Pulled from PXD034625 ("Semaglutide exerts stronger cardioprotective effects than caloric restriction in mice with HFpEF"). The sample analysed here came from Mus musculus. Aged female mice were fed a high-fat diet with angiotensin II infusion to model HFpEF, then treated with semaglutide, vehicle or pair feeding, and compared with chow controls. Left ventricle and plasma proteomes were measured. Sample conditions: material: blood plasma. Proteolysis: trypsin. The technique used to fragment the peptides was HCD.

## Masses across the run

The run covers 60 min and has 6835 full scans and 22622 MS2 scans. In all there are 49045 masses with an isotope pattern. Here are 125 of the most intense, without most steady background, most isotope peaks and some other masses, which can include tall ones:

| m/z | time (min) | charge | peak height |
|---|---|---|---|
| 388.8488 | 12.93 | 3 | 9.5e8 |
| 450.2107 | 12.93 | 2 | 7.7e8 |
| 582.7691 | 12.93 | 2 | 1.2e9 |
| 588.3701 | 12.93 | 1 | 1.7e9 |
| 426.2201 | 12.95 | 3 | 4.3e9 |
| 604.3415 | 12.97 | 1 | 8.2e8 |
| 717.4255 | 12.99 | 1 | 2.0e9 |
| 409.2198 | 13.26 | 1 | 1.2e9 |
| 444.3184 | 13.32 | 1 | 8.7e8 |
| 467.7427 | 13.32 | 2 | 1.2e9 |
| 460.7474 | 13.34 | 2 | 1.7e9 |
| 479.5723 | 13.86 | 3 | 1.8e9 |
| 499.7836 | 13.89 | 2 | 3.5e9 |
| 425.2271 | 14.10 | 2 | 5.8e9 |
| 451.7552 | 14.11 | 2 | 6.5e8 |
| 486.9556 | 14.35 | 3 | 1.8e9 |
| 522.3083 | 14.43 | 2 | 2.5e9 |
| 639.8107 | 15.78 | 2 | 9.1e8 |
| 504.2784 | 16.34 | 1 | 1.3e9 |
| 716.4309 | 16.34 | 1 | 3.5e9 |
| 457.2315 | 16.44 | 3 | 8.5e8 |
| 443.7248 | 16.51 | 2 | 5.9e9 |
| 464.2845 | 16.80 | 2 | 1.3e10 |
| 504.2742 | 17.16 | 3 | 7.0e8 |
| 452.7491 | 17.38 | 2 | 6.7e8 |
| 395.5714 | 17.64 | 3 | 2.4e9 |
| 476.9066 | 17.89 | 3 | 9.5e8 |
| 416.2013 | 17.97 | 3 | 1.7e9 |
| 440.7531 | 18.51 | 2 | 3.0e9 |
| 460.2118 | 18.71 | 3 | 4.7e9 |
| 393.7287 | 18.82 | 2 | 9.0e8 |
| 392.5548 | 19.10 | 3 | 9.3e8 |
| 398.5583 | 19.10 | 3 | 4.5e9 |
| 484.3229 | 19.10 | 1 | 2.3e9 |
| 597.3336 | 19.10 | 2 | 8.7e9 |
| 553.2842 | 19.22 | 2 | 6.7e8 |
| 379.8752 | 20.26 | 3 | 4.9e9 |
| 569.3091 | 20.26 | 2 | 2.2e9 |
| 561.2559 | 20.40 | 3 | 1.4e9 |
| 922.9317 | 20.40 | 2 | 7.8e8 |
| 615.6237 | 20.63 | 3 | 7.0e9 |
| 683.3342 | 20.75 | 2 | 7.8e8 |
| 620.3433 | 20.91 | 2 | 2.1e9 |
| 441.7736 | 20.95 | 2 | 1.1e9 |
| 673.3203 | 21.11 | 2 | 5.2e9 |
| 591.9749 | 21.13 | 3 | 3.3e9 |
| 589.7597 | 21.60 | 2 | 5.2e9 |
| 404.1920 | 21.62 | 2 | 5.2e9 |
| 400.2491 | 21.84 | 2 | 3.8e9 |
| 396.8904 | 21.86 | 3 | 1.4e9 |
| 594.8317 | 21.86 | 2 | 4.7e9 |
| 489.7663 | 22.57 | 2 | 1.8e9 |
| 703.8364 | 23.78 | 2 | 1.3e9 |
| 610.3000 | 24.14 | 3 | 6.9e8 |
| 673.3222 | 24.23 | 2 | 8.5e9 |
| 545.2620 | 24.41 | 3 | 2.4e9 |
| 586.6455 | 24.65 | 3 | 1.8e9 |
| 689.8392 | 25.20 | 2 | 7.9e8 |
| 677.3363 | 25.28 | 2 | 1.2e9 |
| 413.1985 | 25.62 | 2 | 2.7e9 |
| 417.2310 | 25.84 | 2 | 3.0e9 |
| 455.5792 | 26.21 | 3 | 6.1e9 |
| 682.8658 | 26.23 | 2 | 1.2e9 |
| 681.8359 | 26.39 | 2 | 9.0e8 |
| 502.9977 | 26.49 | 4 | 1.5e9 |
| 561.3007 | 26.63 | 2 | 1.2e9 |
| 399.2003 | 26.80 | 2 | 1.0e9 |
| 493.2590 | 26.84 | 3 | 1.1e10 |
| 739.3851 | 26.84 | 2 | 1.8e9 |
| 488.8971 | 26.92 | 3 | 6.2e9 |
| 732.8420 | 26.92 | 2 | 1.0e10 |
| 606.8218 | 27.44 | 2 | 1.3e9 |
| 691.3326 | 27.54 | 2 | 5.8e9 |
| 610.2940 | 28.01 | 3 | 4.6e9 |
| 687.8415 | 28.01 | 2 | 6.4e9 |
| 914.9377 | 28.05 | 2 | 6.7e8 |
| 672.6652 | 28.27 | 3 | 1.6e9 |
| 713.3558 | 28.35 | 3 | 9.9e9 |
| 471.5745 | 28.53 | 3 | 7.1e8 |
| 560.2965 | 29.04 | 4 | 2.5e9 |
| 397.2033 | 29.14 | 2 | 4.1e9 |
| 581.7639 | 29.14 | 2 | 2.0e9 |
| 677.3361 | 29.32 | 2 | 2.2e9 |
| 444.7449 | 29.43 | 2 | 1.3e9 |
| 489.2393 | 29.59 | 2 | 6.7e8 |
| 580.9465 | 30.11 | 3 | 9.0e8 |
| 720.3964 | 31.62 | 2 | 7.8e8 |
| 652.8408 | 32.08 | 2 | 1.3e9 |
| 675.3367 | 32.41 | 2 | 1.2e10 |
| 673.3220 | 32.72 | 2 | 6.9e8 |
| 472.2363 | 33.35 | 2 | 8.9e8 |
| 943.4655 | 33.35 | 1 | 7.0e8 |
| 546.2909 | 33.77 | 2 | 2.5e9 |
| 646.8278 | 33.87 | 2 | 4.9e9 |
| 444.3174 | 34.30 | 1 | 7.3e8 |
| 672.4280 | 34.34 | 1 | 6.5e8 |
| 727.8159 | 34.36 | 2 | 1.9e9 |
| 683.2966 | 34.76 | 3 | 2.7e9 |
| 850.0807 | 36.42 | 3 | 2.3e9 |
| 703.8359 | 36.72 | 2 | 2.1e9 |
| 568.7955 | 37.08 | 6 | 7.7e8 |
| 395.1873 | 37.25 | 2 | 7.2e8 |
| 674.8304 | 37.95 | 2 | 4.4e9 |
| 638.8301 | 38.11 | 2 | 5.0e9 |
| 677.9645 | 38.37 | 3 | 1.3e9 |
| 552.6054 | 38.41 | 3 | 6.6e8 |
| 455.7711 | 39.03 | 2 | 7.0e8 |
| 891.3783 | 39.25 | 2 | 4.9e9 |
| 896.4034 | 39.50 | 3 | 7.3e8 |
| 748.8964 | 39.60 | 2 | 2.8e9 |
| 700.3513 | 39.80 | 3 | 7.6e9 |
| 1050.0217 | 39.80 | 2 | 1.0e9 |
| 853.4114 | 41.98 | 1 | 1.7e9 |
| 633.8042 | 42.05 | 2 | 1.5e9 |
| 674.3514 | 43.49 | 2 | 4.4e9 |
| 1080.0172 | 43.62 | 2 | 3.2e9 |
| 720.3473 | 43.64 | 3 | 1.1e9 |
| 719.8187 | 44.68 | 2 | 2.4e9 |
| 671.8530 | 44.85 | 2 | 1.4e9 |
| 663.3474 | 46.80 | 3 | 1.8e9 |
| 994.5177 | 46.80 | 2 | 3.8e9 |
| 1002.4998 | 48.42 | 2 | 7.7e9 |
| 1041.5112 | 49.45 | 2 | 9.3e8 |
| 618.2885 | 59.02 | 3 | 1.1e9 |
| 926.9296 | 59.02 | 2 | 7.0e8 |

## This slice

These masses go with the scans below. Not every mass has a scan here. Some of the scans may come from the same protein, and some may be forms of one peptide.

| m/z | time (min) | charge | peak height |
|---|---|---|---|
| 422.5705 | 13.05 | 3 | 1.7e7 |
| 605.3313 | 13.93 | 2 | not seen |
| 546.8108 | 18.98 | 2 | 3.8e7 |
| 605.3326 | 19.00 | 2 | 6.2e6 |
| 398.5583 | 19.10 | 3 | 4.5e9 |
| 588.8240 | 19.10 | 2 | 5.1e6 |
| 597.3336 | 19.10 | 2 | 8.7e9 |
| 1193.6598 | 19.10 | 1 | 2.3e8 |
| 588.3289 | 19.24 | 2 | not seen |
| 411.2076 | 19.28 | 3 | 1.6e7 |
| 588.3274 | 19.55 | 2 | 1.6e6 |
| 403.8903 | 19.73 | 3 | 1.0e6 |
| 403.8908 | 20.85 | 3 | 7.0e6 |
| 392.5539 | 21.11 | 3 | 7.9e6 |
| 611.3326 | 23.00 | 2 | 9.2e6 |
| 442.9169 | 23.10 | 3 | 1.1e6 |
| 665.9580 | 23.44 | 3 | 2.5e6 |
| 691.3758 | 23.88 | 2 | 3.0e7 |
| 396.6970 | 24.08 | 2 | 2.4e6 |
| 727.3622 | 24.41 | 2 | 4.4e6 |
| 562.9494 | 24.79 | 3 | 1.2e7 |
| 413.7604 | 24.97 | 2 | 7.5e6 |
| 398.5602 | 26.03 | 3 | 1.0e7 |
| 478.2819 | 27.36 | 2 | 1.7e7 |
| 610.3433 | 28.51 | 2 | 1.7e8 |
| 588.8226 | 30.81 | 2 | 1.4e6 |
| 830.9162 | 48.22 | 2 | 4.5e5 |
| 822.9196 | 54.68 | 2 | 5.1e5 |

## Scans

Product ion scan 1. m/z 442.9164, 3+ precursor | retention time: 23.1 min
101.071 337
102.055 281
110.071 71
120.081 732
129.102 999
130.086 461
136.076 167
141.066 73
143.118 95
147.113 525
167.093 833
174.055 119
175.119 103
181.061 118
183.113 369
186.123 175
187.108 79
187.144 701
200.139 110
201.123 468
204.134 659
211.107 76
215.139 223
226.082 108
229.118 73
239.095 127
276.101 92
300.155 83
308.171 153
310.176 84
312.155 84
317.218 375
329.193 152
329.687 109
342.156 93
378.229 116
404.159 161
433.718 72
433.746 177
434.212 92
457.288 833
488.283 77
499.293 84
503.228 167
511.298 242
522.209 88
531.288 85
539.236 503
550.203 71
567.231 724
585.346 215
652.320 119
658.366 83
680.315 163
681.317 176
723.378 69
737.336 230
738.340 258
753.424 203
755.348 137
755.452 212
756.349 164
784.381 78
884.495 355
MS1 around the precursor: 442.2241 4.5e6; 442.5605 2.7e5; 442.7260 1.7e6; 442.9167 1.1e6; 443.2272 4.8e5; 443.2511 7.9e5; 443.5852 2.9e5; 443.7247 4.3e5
Best match: EVTIEGLQPGRK - very strong, 98%
Protein: Tenascin XB (Tnxb, A0A5F8MPH8)
Peak labels:
mz,ion
101.071,Imm-Q
102.055,a1
129.102,y1-H2O
130.086,y1-NH3
147.113,y1
201.123,a2
211.107,b2-H2O
229.118,b2
300.155,int. IEG
312.155,b3-H2O
378.229,y7²⁺
433.746,y8-H2O²⁺
457.288,y4
499.293,y9²⁺
585.346,y5
755.452,y7
884.495,y8

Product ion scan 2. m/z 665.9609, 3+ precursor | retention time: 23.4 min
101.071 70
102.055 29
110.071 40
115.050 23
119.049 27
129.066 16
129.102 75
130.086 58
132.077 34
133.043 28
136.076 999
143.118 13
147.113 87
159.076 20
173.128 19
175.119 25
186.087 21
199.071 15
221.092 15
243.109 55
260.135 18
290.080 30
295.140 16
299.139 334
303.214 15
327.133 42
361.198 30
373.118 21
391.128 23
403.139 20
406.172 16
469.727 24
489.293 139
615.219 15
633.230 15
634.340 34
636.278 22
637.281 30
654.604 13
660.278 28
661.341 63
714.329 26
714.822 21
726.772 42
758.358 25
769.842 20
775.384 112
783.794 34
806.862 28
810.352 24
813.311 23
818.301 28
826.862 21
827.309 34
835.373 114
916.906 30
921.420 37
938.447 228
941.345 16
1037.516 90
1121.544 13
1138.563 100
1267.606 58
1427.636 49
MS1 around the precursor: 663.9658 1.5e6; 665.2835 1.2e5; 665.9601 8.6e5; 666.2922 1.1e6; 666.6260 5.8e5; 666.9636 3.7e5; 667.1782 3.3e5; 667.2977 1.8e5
Best match: YYGGQC(cam)ETVYNGDWRK - very strong, 99%
Protein: Complement component C8 alpha chain (C8a, Q8K182)
Peak labels:
mz,ion
101.071,Imm-Q
102.055,Imm-E
115.050,int. GG
129.102,y1-H2O
130.086,y1-NH3
133.043,Imm-C(cam)
136.076,Imm-Y
147.113,y1
186.087,int. GQ
221.092,int. YG
243.109,int. GGQ
290.080,int. C(cam)E
299.139,a2
303.214,y2
327.133,b2
373.118,int. C(cam)ET-H2O
391.128,int. C(cam)ET
403.139,int. GGQC(cam)
406.172,int. YGGQ
469.727,y7²⁺
489.293,y3
660.278,p-NH3³⁺
661.341,y5
758.358,y6-NH3
769.842,y12-NH3²⁺
775.384,y6
806.862,y13²⁺
826.862,y14-NH3²⁺
835.373,y14²⁺
916.906,y15²⁺
921.420,y7-NH3
938.447,y7
941.345,b8-H2O
1037.516,y8
1121.544,y9-NH3
1138.563,y9
1267.606,y10
1427.636,y11

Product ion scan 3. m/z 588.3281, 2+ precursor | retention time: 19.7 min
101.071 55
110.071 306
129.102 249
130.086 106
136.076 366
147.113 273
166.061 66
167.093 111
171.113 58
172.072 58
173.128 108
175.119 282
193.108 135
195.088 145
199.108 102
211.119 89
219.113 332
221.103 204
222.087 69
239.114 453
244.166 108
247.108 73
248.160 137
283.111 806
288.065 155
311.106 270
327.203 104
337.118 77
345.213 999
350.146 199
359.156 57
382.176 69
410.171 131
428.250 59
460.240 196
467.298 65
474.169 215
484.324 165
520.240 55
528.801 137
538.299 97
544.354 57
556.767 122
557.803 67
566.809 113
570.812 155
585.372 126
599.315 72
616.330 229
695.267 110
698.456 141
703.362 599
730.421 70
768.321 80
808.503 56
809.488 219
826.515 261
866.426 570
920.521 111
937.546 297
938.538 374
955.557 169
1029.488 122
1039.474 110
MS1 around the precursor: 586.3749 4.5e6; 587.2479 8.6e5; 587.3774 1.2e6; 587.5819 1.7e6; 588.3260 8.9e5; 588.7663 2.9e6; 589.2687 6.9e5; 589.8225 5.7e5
Best match: THE(-h2o)QLTPLVR - strong, 90%
Protein: Apolipoprotein A-II (Apoa2, P09813)
Peak labels:
mz,ion
101.071,Imm-Q
110.071,Imm-H
175.119,y1
211.119,a2
221.103,b2-H2O
239.114,b2
350.146,b3
467.298,y4-NH3
484.324,y4
528.801,y9-H2O²⁺
585.372,y5
698.456,y6
808.503,y7-H2O
809.488,y7-NH3
826.515,y7
920.521,y8-NH3
937.546,y8

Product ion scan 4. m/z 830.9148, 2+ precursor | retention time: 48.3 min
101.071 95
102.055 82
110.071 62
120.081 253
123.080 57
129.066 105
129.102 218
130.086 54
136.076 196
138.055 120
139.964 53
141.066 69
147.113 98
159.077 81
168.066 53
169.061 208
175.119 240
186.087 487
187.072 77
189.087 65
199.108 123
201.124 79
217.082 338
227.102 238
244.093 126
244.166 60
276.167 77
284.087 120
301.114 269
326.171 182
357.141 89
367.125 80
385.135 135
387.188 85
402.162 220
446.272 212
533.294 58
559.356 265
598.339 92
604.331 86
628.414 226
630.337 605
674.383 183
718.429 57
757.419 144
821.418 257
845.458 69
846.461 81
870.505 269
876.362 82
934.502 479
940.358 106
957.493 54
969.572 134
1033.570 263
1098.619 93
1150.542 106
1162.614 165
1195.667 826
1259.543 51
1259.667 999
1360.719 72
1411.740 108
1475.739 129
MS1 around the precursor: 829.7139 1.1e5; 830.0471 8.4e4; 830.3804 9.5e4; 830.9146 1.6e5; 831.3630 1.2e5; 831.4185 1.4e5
Best match: GQDTPEVLM(ox)DIGLTR - very strong, 99%
Protein: Tyrosine-protein kinase receptor UFO (Axl, Q00993)
Peak labels:
mz,ion
101.071,Imm-Q
102.055,Imm-E
169.061,b2-NH3
175.119,y1
186.087,b2
189.087,int. DT-CO
199.108,int. TP
217.082,int. DT
227.102,int. PE
244.093,int. QD
276.167,y2
284.087,b3-NH3
301.114,b3
326.171,int. PEV
385.135,b4-NH3
402.162,b4
446.272,y4
559.356,y5
598.339,y11-CH4SO²⁺
630.337,y11²⁺
674.383,y6
757.419,y7-CH4SO
821.418,y7
870.505,y8-CH4SO
934.502,y8
969.572,y9-CH4SO
1033.570,y9
1098.619,y10-CH4SO
1162.614,y10
1195.667,y11-CH4SO
1259.667,y11
1360.719,y12
1411.740,y13-CH4SO
1475.739,y13

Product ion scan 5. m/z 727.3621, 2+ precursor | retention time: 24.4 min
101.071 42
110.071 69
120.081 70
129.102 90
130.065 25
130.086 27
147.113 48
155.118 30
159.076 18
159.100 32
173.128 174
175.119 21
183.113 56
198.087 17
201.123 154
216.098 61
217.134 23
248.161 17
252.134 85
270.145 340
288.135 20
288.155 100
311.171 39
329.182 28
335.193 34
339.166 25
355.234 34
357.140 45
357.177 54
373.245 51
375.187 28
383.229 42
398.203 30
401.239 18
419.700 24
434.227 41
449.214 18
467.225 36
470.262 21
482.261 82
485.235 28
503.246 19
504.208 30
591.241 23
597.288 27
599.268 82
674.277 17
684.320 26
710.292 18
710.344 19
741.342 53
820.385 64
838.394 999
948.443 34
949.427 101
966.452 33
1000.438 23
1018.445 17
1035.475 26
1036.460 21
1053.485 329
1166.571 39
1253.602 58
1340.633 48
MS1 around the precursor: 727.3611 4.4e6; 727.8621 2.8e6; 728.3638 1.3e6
Best match: ISSISQPGSDFSTK - very strong, 99%
Protein: Angiopoietin-2 (Angpt2, O35608)
Peak labels:
mz,ion
101.071,Imm-Q
120.081,Imm-F
129.102,y1-H2O
130.086,y1-NH3
147.113,y1
173.128,a2
183.113,b2-H2O
198.087,int. SQ-H2O
201.123,b2
216.098,int. SQ
248.161,y2
270.145,b3-H2O
288.155,b3
311.171,int. ISQ-H2O
329.182,int. ISQ
335.193,y3
357.140,int. PGSD
373.245,a4
375.187,int. SSIS
383.229,b4-H2O
401.239,b4
419.700,y8²⁺
470.262,b5-H2O
482.261,y4
504.208,int. PGSDF
591.241,int. PGSDFS
597.288,y5
684.320,y6
741.342,y7
820.385,y8-H2O
838.394,y8
948.443,y9-H2O
949.427,y9-NH3
966.452,y9
1035.475,y10-H2O
1036.460,y10-NH3
1053.485,y10
1166.571,y11
1253.602,y12
1340.633,y13

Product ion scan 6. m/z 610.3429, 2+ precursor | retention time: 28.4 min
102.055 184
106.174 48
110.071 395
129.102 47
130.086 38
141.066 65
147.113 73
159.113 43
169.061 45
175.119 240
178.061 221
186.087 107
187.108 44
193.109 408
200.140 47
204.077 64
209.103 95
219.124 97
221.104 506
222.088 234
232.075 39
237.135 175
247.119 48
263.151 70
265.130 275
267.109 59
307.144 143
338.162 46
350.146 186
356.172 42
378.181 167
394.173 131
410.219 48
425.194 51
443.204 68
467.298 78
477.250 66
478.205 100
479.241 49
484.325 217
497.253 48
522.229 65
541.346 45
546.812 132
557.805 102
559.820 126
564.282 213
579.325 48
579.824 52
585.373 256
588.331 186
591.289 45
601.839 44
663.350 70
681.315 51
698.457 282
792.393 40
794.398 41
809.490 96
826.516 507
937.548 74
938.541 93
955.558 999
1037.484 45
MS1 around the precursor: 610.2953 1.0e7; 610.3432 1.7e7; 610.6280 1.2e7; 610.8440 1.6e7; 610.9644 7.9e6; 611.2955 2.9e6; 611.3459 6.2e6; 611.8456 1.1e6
Against scan 3, the neutral mass is about 44.03 Da heavier. Shared peaks include scan 3's y1, y4, y5, y6 and y7. Moved by the same mass: scan 3's b3 to 394.173.
Best match: (+26)-THEQLTPLVR - strong, 85%; or something else - very weak, 15%
Protein: Apolipoprotein A-II (Apoa2, P09813)
Peak labels:
mz,ion
102.055,Imm-E
110.071,Imm-H
175.119,y1
237.135,a2
247.119,b2-H2O
265.130,b2
267.109,int. HE
394.173,b3
467.298,y4-NH3
484.325,y4
522.229,b4
546.812,y9²⁺
585.373,y5
698.457,y6
809.490,y7-NH3
826.516,y7
937.548,y8-H2O
955.558,y8

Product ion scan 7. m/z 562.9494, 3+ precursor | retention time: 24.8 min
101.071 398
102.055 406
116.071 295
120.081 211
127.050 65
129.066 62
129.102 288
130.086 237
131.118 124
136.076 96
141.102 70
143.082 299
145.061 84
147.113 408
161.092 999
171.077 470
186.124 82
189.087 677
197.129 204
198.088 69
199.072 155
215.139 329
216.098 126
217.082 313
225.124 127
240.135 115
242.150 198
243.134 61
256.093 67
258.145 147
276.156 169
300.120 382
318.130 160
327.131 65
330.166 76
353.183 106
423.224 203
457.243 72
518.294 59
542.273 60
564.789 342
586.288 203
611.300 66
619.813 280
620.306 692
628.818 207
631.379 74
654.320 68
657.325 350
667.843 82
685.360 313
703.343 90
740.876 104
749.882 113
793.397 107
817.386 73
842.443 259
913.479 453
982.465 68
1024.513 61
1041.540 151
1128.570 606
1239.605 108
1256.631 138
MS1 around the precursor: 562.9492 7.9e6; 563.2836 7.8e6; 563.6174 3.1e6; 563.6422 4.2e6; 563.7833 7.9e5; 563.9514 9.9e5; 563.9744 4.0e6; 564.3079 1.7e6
Best match: TSEIQSQAK(cam)AYFEK - strong, 90%
Protein: Apolipoprotein A-II (Apoa2, P09813)
Peak labels:
mz,ion
101.071,Imm-Q
102.055,Imm-E
120.081,Imm-F
129.102,y1-H2O
130.086,y1-NH3
136.076,Imm-Y
147.113,y1
161.092,a2
171.077,b2-H2O
189.087,b2
198.088,int. QS-H2O
199.072,int. SE-H2O
215.139,int. EI-CO
216.098,int. QS
217.082,int. SE
225.124,int. EI-H2O
242.150,int. IQ
243.134,int. EI
258.145,y2-H2O
276.156,y2
300.120,b3-H2O
318.130,b3
330.166,int. SEI
423.224,y3
457.243,y7²⁺
542.273,b10-H2O²⁺
564.789,y9²⁺
586.288,y4
619.813,y10-H2O²⁺
620.306,y10-NH3²⁺
628.818,y10²⁺
657.325,y5
685.360,y11²⁺
740.876,y12-H2O²⁺
749.882,y12²⁺
793.397,y13²⁺
842.443,y6
913.479,y7
1024.513,y8-NH3
1041.540,y8
1128.570,y9
1239.605,y10-NH3
1256.631,y10

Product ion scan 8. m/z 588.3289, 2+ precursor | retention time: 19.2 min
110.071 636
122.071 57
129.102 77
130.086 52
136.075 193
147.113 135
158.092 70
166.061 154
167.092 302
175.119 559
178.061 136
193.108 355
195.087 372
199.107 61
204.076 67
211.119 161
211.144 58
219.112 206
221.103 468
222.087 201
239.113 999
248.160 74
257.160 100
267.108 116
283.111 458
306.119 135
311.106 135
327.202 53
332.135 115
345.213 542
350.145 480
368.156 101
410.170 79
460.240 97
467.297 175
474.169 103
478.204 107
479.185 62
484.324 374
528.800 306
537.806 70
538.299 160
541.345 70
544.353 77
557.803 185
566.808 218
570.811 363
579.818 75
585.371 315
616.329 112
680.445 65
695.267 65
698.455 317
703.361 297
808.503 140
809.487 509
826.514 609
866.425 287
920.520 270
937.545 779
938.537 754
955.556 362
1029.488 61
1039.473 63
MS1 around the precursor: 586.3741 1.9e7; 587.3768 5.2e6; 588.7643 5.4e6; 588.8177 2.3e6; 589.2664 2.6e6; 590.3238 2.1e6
The same precursor as scan 3 and at about the same time. Shared peaks include scan 3's b2, b3, y1, y4, y5, y6, y7 and y8.
Best match: THE(-h2o)QLTPLVR - strong, 90%
Protein: Apolipoprotein A-II (Apoa2, P09813)
Peak labels:
mz,ion
110.071,Imm-H
158.092,y1-NH3
175.119,y1
199.107,int. TP
211.119,a2
211.144,int. PL
221.103,b2-H2O
239.113,b2
257.160,y2-NH3
332.135,b3-H2O
350.145,b3
467.297,y4-NH3
478.204,b4
484.324,y4
528.800,y9-H2O²⁺
537.806,y9²⁺
579.818,p-NH3²⁺
585.371,y5
680.445,y6-H2O
698.455,y6
808.503,y7-H2O
809.487,y7-NH3
826.514,y7
920.520,y8-NH3
937.545,y8

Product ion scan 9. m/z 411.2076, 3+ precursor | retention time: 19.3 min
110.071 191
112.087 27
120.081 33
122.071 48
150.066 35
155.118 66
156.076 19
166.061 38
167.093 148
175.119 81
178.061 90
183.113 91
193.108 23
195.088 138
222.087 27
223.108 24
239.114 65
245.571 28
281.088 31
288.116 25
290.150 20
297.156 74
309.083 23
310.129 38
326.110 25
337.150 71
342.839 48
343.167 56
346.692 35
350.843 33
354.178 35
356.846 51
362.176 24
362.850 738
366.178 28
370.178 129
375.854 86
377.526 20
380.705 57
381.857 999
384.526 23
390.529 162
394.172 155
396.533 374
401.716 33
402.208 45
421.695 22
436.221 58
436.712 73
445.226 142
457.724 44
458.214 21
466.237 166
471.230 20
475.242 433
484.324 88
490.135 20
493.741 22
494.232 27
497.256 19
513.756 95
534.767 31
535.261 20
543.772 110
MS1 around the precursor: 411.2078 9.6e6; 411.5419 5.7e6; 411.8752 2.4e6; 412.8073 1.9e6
Best match: unassigned

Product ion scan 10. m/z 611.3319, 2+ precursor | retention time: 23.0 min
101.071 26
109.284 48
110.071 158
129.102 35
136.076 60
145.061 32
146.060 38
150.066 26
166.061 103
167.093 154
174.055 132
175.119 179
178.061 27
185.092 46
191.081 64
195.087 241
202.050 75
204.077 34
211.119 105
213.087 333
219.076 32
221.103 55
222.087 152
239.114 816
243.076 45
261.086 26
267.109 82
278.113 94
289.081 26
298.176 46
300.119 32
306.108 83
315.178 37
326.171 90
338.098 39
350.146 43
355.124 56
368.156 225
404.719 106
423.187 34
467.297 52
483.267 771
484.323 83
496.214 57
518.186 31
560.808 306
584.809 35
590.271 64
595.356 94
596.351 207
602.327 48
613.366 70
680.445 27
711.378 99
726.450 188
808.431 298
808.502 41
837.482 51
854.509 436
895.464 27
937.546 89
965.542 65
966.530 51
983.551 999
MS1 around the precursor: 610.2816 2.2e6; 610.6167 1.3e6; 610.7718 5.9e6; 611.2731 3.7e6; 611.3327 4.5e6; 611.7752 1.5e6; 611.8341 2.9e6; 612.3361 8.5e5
Against scan 8, this peptide measures about 46.01 Da heavier. The peaks in common include that scan's b2, y1 and y4. Moved by the same mass, divided by the ion's charge: scan 8's y8 to 983.551, y9²⁺ to 560.808.
Best match: THEQLT(fo)PLVR - strong, 90%
Protein: Apolipoprotein A-II (Apoa2, P09813)
Peak labels:
mz,ion
101.071,Imm-Q
110.071,Imm-H
175.119,y1
211.119,a2
221.103,b2-H2O
239.114,b2
267.109,int. HE
350.146,b3-H2O
368.156,b3
467.297,y4-NH3
484.323,y4
496.214,b4
560.808,y9²⁺
595.356,y5-H2O
602.327,p-H2O²⁺
613.366,y5
726.450,y6
837.482,y7-NH3
854.509,y7
965.542,y8-H2O
966.530,y8-NH3
983.551,y8

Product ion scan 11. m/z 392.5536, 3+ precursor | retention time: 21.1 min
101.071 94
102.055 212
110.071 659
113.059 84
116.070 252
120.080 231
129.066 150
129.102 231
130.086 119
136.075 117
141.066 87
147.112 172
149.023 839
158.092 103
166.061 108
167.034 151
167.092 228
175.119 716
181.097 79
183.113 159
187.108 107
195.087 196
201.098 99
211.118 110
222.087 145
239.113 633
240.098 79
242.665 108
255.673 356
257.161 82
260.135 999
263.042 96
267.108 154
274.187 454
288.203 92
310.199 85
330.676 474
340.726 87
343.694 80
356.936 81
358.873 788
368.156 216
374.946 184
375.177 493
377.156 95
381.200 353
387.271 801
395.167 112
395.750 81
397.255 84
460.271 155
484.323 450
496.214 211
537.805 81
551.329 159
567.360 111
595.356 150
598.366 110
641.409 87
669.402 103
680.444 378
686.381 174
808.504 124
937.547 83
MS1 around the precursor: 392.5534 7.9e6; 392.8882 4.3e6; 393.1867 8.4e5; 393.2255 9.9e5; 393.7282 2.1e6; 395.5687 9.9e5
Same neutral mass as scan 3, in a different charge state. A modification may sit on another residue here, which would move the fragments between the two sites. The peaks in common include scan 3's b2, y1, y4 and y8.
Best match: THEQLT(-h2o)PLVR - strong, 90%
Protein: Apolipoprotein A-II (Apoa2, P09813)
Peak labels:
mz,ion
101.071,Imm-Q
102.055,Imm-E
110.071,Imm-H
158.092,y1-NH3
175.119,y1
211.118,a2
239.113,b2
240.098,b4-NH3²⁺
242.665,y4²⁺
257.161,y2-NH3
274.187,y2
340.726,y6²⁺
358.873,y9³⁺
368.156,b3
377.156,int. HEQ-H2O
387.271,y3
395.167,int. HEQ
395.750,y7-H2O²⁺
460.271,y8-H2O²⁺
484.323,y4
496.214,b4
537.805,y9²⁺
567.360,y5
680.444,y6
808.504,y7
937.547,y8

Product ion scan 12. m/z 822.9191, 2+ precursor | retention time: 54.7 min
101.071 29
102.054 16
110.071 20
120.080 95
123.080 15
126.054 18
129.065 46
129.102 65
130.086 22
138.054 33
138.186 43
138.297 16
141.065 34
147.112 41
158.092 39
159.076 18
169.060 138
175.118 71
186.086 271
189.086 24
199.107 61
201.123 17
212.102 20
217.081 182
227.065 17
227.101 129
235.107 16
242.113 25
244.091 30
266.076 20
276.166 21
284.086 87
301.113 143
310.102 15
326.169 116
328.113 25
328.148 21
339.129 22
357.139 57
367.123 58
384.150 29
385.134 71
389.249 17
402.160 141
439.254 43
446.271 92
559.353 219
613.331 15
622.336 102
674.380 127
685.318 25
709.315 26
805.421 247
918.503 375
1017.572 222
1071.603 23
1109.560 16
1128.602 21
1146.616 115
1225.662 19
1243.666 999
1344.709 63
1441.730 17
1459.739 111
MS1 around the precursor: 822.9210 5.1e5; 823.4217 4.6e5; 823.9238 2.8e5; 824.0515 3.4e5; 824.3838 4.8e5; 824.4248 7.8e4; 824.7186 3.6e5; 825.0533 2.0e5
Against scan 4, the neutral mass is about 15.99 Da lighter. Recurring here: scan 4's b2, b3, b4, y1, y2, y4, y5 and y6. Moved by the same mass: scan 4's y7 to 805.421, y8 to 918.503, y9 to 1017.572, y10 to 1146.616, y11 to 1243.666.
Best match: GQDTPEVLMDIGLTR - very strong, 99%
Protein: Tyrosine-protein kinase receptor UFO (Axl, Q00993)
Peak labels:
mz,ion
101.071,Imm-Q
102.054,Imm-E
158.092,a2
169.060,b2-NH3
175.118,y1
186.086,b2
189.086,int. DT-CO
199.107,int. TP
217.081,int. DT
227.101,int. PE
244.091,int. QD
276.166,y2
284.086,b3-NH3
301.113,b3
326.169,int. PEV
328.148,int. TPE
384.150,b4-H2O
385.134,b4-NH3
389.249,y3
402.160,b4
439.254,int. PEVL
446.271,y4
559.353,y5
613.331,y11-H2O²⁺
622.336,y11²⁺
674.380,y6
685.318,int. PEVLMD
709.315,b7-H2O
805.421,y7
918.503,y8
1017.572,y9
1128.602,y10-H2O
1146.616,y10
1225.662,y11-H2O
1243.666,y11
1344.709,y12
1441.730,y13-H2O
1459.739,y13

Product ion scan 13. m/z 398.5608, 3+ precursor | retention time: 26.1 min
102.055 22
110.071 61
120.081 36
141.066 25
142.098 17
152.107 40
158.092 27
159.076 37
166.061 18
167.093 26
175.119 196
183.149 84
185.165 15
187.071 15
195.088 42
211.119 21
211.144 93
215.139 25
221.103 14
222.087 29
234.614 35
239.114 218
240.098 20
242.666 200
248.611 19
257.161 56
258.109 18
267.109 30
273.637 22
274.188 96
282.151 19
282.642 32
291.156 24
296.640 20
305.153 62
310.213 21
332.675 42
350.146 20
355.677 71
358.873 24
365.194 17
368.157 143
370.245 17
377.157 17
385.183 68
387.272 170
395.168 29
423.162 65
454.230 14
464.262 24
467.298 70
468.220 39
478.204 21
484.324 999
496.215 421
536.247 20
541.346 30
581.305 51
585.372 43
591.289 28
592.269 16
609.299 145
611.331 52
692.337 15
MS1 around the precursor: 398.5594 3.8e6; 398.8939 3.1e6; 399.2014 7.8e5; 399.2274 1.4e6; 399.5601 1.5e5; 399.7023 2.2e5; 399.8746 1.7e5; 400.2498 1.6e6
Against scan 8, this peptide measures about 18.02 Da heavier. Recurring here: scan 8's b2, y1, y4 and y5. Shifted by that mass: that scan's b3 to 368.157, b4 to 496.215.
Best match: THEQLTPLVR - very strong, 99%
Protein: Apolipoprotein A-II (Apoa2, P09813)
Peak labels:
mz,ion
102.055,Imm-E
110.071,Imm-H
158.092,y1-NH3
175.119,y1
183.149,int. PL-CO
211.119,a2
211.144,int. PL
215.139,int. LT
221.103,b2-H2O
239.114,b2
240.098,b4-NH3²⁺
242.666,y4²⁺
248.611,b4²⁺
257.161,y2-NH3
258.109,int. EQ
267.109,int. HE
274.188,y2
296.640,b5-NH3²⁺
305.153,b5²⁺
310.213,int. PLV
350.146,b3-H2O
355.677,b6²⁺
368.157,b3
370.245,y3-NH3
377.157,int. HEQ-H2O
387.272,y3
395.168,int. HEQ
467.298,y4-NH3
468.220,a4
478.204,b4-H2O
484.324,y4
496.215,b4
581.305,a5
585.372,y5
591.289,b5-H2O
592.269,b5-NH3
609.299,b5
692.337,b6-H2O

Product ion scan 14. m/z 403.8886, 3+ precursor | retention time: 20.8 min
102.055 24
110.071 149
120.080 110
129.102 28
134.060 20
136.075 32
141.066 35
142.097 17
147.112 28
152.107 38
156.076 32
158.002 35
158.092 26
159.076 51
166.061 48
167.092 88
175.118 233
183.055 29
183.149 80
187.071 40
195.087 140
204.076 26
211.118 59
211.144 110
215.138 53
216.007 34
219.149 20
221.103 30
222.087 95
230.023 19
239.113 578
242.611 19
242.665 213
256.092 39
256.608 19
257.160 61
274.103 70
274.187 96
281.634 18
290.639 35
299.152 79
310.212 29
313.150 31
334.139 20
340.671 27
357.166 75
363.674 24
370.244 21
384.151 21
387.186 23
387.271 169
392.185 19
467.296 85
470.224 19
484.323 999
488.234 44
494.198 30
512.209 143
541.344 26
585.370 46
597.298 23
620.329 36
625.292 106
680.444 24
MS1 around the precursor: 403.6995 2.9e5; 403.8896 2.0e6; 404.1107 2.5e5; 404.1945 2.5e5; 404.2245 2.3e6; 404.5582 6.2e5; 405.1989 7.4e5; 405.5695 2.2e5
Best match: no confident match

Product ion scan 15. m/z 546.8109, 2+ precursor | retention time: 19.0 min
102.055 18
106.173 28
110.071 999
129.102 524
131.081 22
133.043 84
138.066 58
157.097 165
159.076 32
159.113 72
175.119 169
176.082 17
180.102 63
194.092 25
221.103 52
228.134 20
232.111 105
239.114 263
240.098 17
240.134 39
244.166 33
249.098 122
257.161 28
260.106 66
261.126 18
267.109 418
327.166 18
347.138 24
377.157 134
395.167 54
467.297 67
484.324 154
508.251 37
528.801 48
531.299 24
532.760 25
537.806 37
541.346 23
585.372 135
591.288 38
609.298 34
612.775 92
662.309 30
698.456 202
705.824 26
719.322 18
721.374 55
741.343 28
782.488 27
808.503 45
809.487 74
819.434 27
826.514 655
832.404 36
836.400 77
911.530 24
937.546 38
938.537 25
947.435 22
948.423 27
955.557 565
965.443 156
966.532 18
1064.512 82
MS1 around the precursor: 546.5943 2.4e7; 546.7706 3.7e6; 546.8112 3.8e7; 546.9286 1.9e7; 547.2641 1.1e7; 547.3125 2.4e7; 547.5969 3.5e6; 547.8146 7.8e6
Relative to scan 13, this peptide measures about 101.05 Da lighter. Shared peaks include scan 13's y1, y4 and y5. Moved by the same mass: that scan's b3 to 267.109 (b2 here), b4 to 395.167 (b3 here), b5 to 508.251 (b4 here).
Best match: HEQLTPLVR - very strong, 99%
Protein: Apolipoprotein A-II (Apoa2, P09813)
Peak labels:
mz,ion
102.055,Imm-E
110.071,Imm-H
175.119,y1
239.114,a2
249.098,b2-H2O
257.161,y2-NH3
267.109,b2
377.157,b3-H2O
395.167,b3
467.297,y4-NH3
484.324,y4
508.251,b4
537.806,p-H2O²⁺
585.372,y5
591.288,b5-H2O
609.298,b5
698.456,y6
808.503,y7-H2O
809.487,y7-NH3
819.434,b7
826.514,y7
937.546,y8-H2O
938.537,y8-NH3
955.557,y8

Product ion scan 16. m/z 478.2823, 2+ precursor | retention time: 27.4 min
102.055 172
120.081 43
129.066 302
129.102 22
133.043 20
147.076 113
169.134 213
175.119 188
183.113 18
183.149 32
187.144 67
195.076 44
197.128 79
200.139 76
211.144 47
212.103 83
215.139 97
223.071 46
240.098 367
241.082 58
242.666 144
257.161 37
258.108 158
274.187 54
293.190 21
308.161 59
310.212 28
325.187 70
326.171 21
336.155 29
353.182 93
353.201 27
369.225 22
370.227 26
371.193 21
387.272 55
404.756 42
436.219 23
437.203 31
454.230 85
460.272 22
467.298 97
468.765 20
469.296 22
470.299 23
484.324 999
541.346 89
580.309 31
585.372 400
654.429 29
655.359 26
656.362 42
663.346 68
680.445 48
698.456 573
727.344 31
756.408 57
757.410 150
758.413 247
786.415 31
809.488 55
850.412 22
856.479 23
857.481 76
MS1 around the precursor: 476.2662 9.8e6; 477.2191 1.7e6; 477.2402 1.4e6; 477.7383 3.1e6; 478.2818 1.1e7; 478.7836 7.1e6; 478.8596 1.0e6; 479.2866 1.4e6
Relative to scan 15, the neutral mass is about 137.06 Da lighter. Shared peaks include scan 15's y1, y4, y5 and y6. Shifted by that mass: that scan's b3 to 258.108 (b2 here), b4 to 371.193 (b3 here).
Best match: EQLTPLVR - very strong, 99%
Protein: Apolipoprotein A-II (Apoa2, P09813)
Peak labels:
mz,ion
102.055,a1
175.119,y1
183.149,int. PL-CO
187.144,int. LT-CO
197.128,int. LT-H2O
211.144,int. PL
215.139,int. LT
240.098,b2-H2O
241.082,b2-NH3
242.666,y4²⁺
257.161,y2-NH3
258.108,b2
274.187,y2
293.190,y5²⁺
310.212,int. PLV
353.182,b3-H2O
371.193,b3
387.272,y3
404.756,y7-H2O²⁺
454.230,b4-H2O
467.298,y4-NH3
484.324,y4
585.372,y5
680.445,y6-H2O
698.456,y6
809.488,y7-NH3

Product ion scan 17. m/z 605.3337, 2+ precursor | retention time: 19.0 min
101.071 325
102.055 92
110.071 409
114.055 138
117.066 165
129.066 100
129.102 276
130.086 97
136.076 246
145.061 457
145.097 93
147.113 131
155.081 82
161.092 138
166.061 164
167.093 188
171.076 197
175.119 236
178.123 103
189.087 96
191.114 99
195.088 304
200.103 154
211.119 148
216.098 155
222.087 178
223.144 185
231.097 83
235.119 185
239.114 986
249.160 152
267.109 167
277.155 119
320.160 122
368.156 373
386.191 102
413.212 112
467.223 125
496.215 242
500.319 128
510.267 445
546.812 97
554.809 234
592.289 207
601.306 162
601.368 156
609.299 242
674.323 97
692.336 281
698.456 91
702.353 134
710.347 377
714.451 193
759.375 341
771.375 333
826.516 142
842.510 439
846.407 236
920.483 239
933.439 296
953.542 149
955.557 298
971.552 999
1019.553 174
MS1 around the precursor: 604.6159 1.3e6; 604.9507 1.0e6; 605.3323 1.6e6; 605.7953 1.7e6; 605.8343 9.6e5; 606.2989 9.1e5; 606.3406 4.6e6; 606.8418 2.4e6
Best match: no reliable match

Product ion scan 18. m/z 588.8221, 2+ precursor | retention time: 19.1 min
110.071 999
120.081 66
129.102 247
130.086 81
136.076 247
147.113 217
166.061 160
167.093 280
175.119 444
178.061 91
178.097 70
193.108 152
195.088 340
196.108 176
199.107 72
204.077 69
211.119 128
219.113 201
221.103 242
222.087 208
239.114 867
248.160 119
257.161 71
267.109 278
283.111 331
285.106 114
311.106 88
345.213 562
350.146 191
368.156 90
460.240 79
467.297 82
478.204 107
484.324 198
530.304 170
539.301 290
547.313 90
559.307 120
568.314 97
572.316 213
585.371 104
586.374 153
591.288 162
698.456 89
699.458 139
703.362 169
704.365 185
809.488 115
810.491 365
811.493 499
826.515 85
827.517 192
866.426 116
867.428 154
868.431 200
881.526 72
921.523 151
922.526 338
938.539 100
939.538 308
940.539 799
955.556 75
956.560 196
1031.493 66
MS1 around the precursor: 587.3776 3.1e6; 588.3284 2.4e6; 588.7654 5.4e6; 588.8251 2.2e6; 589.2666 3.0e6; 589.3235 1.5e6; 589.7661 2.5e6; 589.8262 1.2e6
Against scan 13, this peptide measures about 17.03 Da lighter. Shared peaks include scan 13's b2, b3, y1, y4 and y5.
Best match: THEQ(-nh3)LTPLVR - moderate, 75%; or something else - very weak, 25%
Protein: Apolipoprotein A-II (Apoa2, P09813), if the peptide is right
Peak labels:
mz,ion
110.071,Imm-H
175.119,y1
211.119,a2
221.103,b2-H2O
239.114,b2
257.161,y2-NH3
350.146,b3-H2O
368.156,b3
467.297,y4-NH3
484.324,y4
585.371,y5
698.456,y6
809.488,y7

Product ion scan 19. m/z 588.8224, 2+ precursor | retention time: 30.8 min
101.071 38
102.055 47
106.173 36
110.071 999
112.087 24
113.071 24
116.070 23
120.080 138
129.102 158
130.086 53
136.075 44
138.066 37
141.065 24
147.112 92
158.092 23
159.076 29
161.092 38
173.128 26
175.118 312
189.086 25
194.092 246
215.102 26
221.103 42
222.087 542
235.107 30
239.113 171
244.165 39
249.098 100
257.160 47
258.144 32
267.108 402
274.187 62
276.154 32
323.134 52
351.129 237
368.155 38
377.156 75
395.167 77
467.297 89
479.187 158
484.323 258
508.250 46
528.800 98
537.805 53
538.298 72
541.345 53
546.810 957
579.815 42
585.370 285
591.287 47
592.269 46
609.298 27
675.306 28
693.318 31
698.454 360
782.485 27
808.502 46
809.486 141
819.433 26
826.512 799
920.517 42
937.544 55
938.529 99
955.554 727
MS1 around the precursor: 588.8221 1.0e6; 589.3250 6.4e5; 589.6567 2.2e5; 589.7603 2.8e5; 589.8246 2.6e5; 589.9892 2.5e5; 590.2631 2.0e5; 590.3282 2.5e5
Best match: not identified

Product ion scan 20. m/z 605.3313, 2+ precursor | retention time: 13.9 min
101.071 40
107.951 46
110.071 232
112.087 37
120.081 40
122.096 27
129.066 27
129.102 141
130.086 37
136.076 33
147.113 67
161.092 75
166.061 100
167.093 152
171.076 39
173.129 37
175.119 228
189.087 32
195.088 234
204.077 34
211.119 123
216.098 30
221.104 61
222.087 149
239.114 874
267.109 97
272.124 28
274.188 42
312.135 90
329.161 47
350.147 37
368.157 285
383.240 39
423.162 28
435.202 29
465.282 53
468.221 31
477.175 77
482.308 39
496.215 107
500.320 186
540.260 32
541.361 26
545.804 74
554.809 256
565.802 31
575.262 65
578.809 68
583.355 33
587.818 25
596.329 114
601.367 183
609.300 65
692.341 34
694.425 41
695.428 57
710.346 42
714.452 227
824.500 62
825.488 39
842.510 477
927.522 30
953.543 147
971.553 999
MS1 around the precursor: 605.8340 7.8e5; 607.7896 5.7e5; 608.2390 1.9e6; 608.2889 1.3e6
Compared with scan 13, this peptide measures about 15.99 Da heavier. Recurring here: that scan's b2, b3, b4, b5, y1 and y2. Shifted by that mass: scan 13's y4 to 500.320, y5 to 601.367.
Best match: THEQLTP(ox)LVR - moderate, 75%; or something else - very weak, 25%
Protein: Apolipoprotein A-II (Apoa2, P09813), if the peptide is right
Peak labels:
mz,ion
101.071,Imm-Q
110.071,Imm-H
112.087,Imm-R-NH3
175.119,y1
211.119,a2
221.104,b2-H2O
239.114,b2
267.109,int. HE
274.188,y2
350.147,b3-H2O
368.157,b3
468.221,a4
482.308,y4-H2O
496.215,b4
500.320,y4
545.804,y9-H2O²⁺
554.809,y9²⁺
583.355,y5-H2O
596.329,p-H2O²⁺
601.367,y5
609.300,b5
692.341,b6-H2O
710.346,b6
714.452,y6
824.500,y7-H2O
825.488,y7-NH3
842.510,y7
953.543,y8-H2O
971.553,y8

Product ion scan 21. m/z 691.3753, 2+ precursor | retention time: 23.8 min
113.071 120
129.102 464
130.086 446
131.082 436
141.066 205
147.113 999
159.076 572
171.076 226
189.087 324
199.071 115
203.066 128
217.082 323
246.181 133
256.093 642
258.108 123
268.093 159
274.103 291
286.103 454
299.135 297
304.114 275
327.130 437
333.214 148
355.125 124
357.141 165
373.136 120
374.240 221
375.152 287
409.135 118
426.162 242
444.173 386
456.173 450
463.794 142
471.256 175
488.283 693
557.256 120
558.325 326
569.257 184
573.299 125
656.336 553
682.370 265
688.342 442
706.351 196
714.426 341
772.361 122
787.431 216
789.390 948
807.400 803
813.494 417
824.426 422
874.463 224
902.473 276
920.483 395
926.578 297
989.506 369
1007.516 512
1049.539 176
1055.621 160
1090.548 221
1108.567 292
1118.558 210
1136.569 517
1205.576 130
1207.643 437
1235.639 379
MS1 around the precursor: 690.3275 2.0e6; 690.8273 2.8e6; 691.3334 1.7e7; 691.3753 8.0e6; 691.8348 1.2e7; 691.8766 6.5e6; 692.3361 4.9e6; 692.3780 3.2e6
Best match: (pyro)-QSGAELVRPGASVK - very strong, 99%
Protein: Immunoglobulin heavy variable 1-76 (Ighv1-76, A0A0G2JFE9)
Peak labels:
mz,ion
129.102,y1-H2O
130.086,y1-NH3
131.082,int. AS-CO
141.066,int. AS-H2O
147.113,y1
159.076,int. AS
171.076,a2
199.071,b2
246.181,y2
256.093,b3
258.108,int. GAE
299.135,a4
327.130,b4
333.214,y3
456.173,b5
463.794,y9²⁺
558.325,y6
569.257,b6
682.370,p-H2O²⁺
714.426,y7
807.400,b8-NH3
813.494,y8
824.426,b8
926.578,y9
1049.539,b11
1055.621,y10
1108.567,a12
1118.558,b12-H2O
1136.569,b12
1207.643,a13
1235.639,b13

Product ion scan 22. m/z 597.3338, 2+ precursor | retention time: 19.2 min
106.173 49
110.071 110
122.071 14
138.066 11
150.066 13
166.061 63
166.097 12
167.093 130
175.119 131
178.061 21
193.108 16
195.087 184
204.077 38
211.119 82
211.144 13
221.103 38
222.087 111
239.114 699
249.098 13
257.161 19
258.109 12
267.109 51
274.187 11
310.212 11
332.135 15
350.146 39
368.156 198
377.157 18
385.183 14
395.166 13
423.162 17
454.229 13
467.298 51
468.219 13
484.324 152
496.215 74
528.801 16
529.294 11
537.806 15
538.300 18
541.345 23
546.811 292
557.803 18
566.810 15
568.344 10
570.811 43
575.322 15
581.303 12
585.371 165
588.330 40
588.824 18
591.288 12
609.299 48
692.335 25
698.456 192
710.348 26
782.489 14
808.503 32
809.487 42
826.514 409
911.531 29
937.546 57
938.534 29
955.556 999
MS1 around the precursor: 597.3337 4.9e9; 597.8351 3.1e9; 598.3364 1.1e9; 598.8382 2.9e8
The same neutral mass as scan 13, at another charge, but 7 min earlier. The peaks in common include scan 13's b2, b3, b4, b5, y1, y2, y4 and y5.
Best match: THEQLTPLVR - very strong, 99%
Protein: Apolipoprotein A-II (Apoa2, P09813)
Peak labels:
mz,ion
110.071,Imm-H
175.119,y1
211.119,a2
211.144,int. PL
221.103,b2-H2O
239.114,b2
249.098,int. HE-H2O
257.161,y2-NH3
258.109,int. EQ
267.109,int. HE
274.187,y2
310.212,int. PLV
350.146,b3-H2O
368.156,b3
377.157,int. HEQ-H2O
395.166,int. HEQ
467.298,y4-NH3
468.219,a4
484.324,y4
496.215,b4
537.806,y9-H2O²⁺
538.300,y9-NH3²⁺
546.811,y9²⁺
568.344,y5-NH3
581.303,a5
585.371,y5
588.330,p-H2O²⁺
588.824,p-NH3²⁺
591.288,b5-H2O
609.299,b5
692.335,b6-H2O
698.456,y6
710.348,b6
808.503,y7-H2O
809.487,y7-NH3
826.514,y7
937.546,y8-H2O
938.534,y8-NH3
955.556,y8

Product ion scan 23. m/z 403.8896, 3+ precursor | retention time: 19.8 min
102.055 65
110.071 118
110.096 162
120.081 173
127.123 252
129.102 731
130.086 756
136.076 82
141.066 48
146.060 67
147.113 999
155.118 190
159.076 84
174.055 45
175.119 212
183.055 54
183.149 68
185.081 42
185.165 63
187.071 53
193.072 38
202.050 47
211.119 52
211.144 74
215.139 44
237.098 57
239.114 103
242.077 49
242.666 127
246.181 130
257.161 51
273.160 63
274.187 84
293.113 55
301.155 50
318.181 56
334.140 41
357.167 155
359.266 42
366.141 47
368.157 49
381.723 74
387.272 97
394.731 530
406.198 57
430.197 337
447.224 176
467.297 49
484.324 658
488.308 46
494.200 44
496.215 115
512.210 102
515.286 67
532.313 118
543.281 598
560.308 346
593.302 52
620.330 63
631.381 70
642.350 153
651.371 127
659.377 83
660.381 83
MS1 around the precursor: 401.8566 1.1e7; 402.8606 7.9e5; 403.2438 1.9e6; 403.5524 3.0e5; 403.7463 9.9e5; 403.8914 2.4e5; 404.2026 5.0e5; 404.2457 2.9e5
Best match: none found

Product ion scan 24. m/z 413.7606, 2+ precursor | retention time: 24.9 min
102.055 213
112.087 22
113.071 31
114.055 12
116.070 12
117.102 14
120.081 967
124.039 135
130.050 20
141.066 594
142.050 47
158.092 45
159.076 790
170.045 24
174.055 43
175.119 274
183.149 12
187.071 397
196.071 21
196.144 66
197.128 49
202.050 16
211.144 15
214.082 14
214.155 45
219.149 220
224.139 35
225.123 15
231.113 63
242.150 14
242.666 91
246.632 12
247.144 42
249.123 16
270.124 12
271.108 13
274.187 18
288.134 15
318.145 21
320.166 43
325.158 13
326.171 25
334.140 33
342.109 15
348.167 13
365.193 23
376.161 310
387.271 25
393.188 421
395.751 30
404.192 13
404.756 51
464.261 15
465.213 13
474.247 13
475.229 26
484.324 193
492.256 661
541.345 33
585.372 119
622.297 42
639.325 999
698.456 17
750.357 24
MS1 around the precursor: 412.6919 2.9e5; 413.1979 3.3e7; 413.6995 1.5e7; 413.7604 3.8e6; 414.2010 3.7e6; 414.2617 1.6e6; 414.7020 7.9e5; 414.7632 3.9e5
Compared with scan 16, the neutral mass is about 129.04 Da lighter. The peaks in common include that scan's y1, y2, y3, y4, y4²⁺, y5 and y6. Moved by the same mass: that scan's b3 to 242.150 (b2 here).
Best match: QLTPLVR - strong, 90%
Protein: Apolipoprotein A-II (Apoa2, P09813)
Peak labels:
mz,ion
112.087,Imm-R-NH3
158.092,y1-NH3
175.119,y1
214.155,a2
224.139,b2-H2O
225.123,b2-NH3
242.150,b2
242.666,y4²⁺
274.187,y2
326.171,b3-NH3
387.271,y3
404.756,p-H2O²⁺
484.324,y4
585.372,y5
698.456,y6

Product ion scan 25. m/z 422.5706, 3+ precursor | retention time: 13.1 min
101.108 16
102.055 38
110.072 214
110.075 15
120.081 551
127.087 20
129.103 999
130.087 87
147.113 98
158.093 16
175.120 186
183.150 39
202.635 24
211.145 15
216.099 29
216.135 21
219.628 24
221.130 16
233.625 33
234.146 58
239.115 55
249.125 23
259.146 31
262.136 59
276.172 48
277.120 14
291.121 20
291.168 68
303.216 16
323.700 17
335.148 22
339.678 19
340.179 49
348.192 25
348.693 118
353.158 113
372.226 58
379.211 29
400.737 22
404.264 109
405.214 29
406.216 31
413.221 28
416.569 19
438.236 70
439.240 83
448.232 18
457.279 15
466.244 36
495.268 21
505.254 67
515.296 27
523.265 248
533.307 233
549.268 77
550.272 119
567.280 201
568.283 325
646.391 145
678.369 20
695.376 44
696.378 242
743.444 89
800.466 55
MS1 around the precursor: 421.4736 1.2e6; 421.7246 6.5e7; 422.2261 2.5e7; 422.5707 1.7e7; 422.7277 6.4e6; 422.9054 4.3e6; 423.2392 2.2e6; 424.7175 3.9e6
Best match: HTNLGPLETKR - very strong, 99%
Protein: Complement component C8 alpha chain (C8a, Q8K182)
Peak labels:
mz,ion
101.108,Imm-K
102.055,Imm-E
110.072,Imm-H
158.093,y1-NH3
175.120,y1
202.635,y3²⁺
233.625,b4²⁺
239.115,b2
262.136,b5²⁺
303.216,y2
323.700,y5²⁺
335.148,b3-H2O
353.158,b3
372.226,y6²⁺
400.737,y7²⁺
404.264,y3
416.569,p-H2O³⁺
448.232,b4-H2O
457.279,y8²⁺
466.244,b4
495.268,a5
505.254,b5-H2O
515.296,y4-H2O
523.265,b5
533.307,y4
646.391,y5
743.444,y6
800.466,y7

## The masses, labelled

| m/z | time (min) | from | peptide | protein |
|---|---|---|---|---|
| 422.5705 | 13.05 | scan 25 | HTNLGPLETKR | C8a |
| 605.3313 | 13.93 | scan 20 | THEQLTP(ox)LVR (uncertain) | Apoa2, if the peptide is right |
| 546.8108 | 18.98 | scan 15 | HEQLTPLVR | Apoa2 |
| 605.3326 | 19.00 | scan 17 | not assigned | - |
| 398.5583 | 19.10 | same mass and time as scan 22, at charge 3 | THEQLTPLVR | Apoa2 |
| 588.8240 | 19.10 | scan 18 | THEQ(-nh3)LTPLVR (uncertain) | Apoa2, if the peptide is right |
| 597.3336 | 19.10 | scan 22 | THEQLTPLVR | Apoa2 |
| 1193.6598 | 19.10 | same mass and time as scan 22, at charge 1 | THEQLTPLVR | Apoa2 |
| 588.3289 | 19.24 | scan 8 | THE(-h2o)QLTPLVR | Apoa2 |
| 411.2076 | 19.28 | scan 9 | not assigned | - |
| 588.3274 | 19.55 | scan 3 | THE(-h2o)QLTPLVR | Apoa2 |
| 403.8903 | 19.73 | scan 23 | not assigned | - |
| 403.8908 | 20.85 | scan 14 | not assigned | - |
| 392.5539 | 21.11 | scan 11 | THEQLT(-h2o)PLVR | Apoa2 |
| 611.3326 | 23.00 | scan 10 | THEQLT(fo)PLVR | Apoa2 |
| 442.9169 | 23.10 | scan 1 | EVTIEGLQPGRK | Tnxb |
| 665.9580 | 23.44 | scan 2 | YYGGQC(cam)ETVYNGDWRK | C8a |
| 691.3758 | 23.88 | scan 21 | (pyro)-QSGAELVRPGASVK | Ighv1-76 |
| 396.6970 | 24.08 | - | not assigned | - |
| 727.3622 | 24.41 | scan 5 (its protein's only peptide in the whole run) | ISSISQPGSDFSTK | Angpt2 (rests on one peptide) |
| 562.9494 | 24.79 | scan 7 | TSEIQSQAK(cam)AYFEK | Apoa2 |
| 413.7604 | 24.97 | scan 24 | QLTPLVR | Apoa2 |
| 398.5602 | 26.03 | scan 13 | THEQLTPLVR | Apoa2 |
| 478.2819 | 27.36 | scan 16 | EQLTPLVR | Apoa2 |
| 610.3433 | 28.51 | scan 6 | (+26)-THEQLTPLVR | Apoa2 |
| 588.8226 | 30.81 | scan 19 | not assigned | - |
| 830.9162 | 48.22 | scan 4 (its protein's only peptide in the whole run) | GQDTPEVLM(ox)DIGLTR | Axl (rests on one peptide) |
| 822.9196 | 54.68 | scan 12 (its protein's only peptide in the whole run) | GQDTPEVLMDIGLTR | Axl (rests on one peptide) |

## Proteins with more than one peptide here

- Scans 2 and 25: 2 peptides of Complement component C8 alpha chain (C8a, Q8K182). These scans cover residues 172-187 and 470-480 of its 587 residues.
- Scans 3, 6, 7, 8, 10, 11, 13, 15, 16, 22 and 24: 5 peptides of Apolipoprotein A-II (Apoa2, P09813). These scans cover residues 54-77 of its 102 residues. Scans 18 and 20 may belong here too.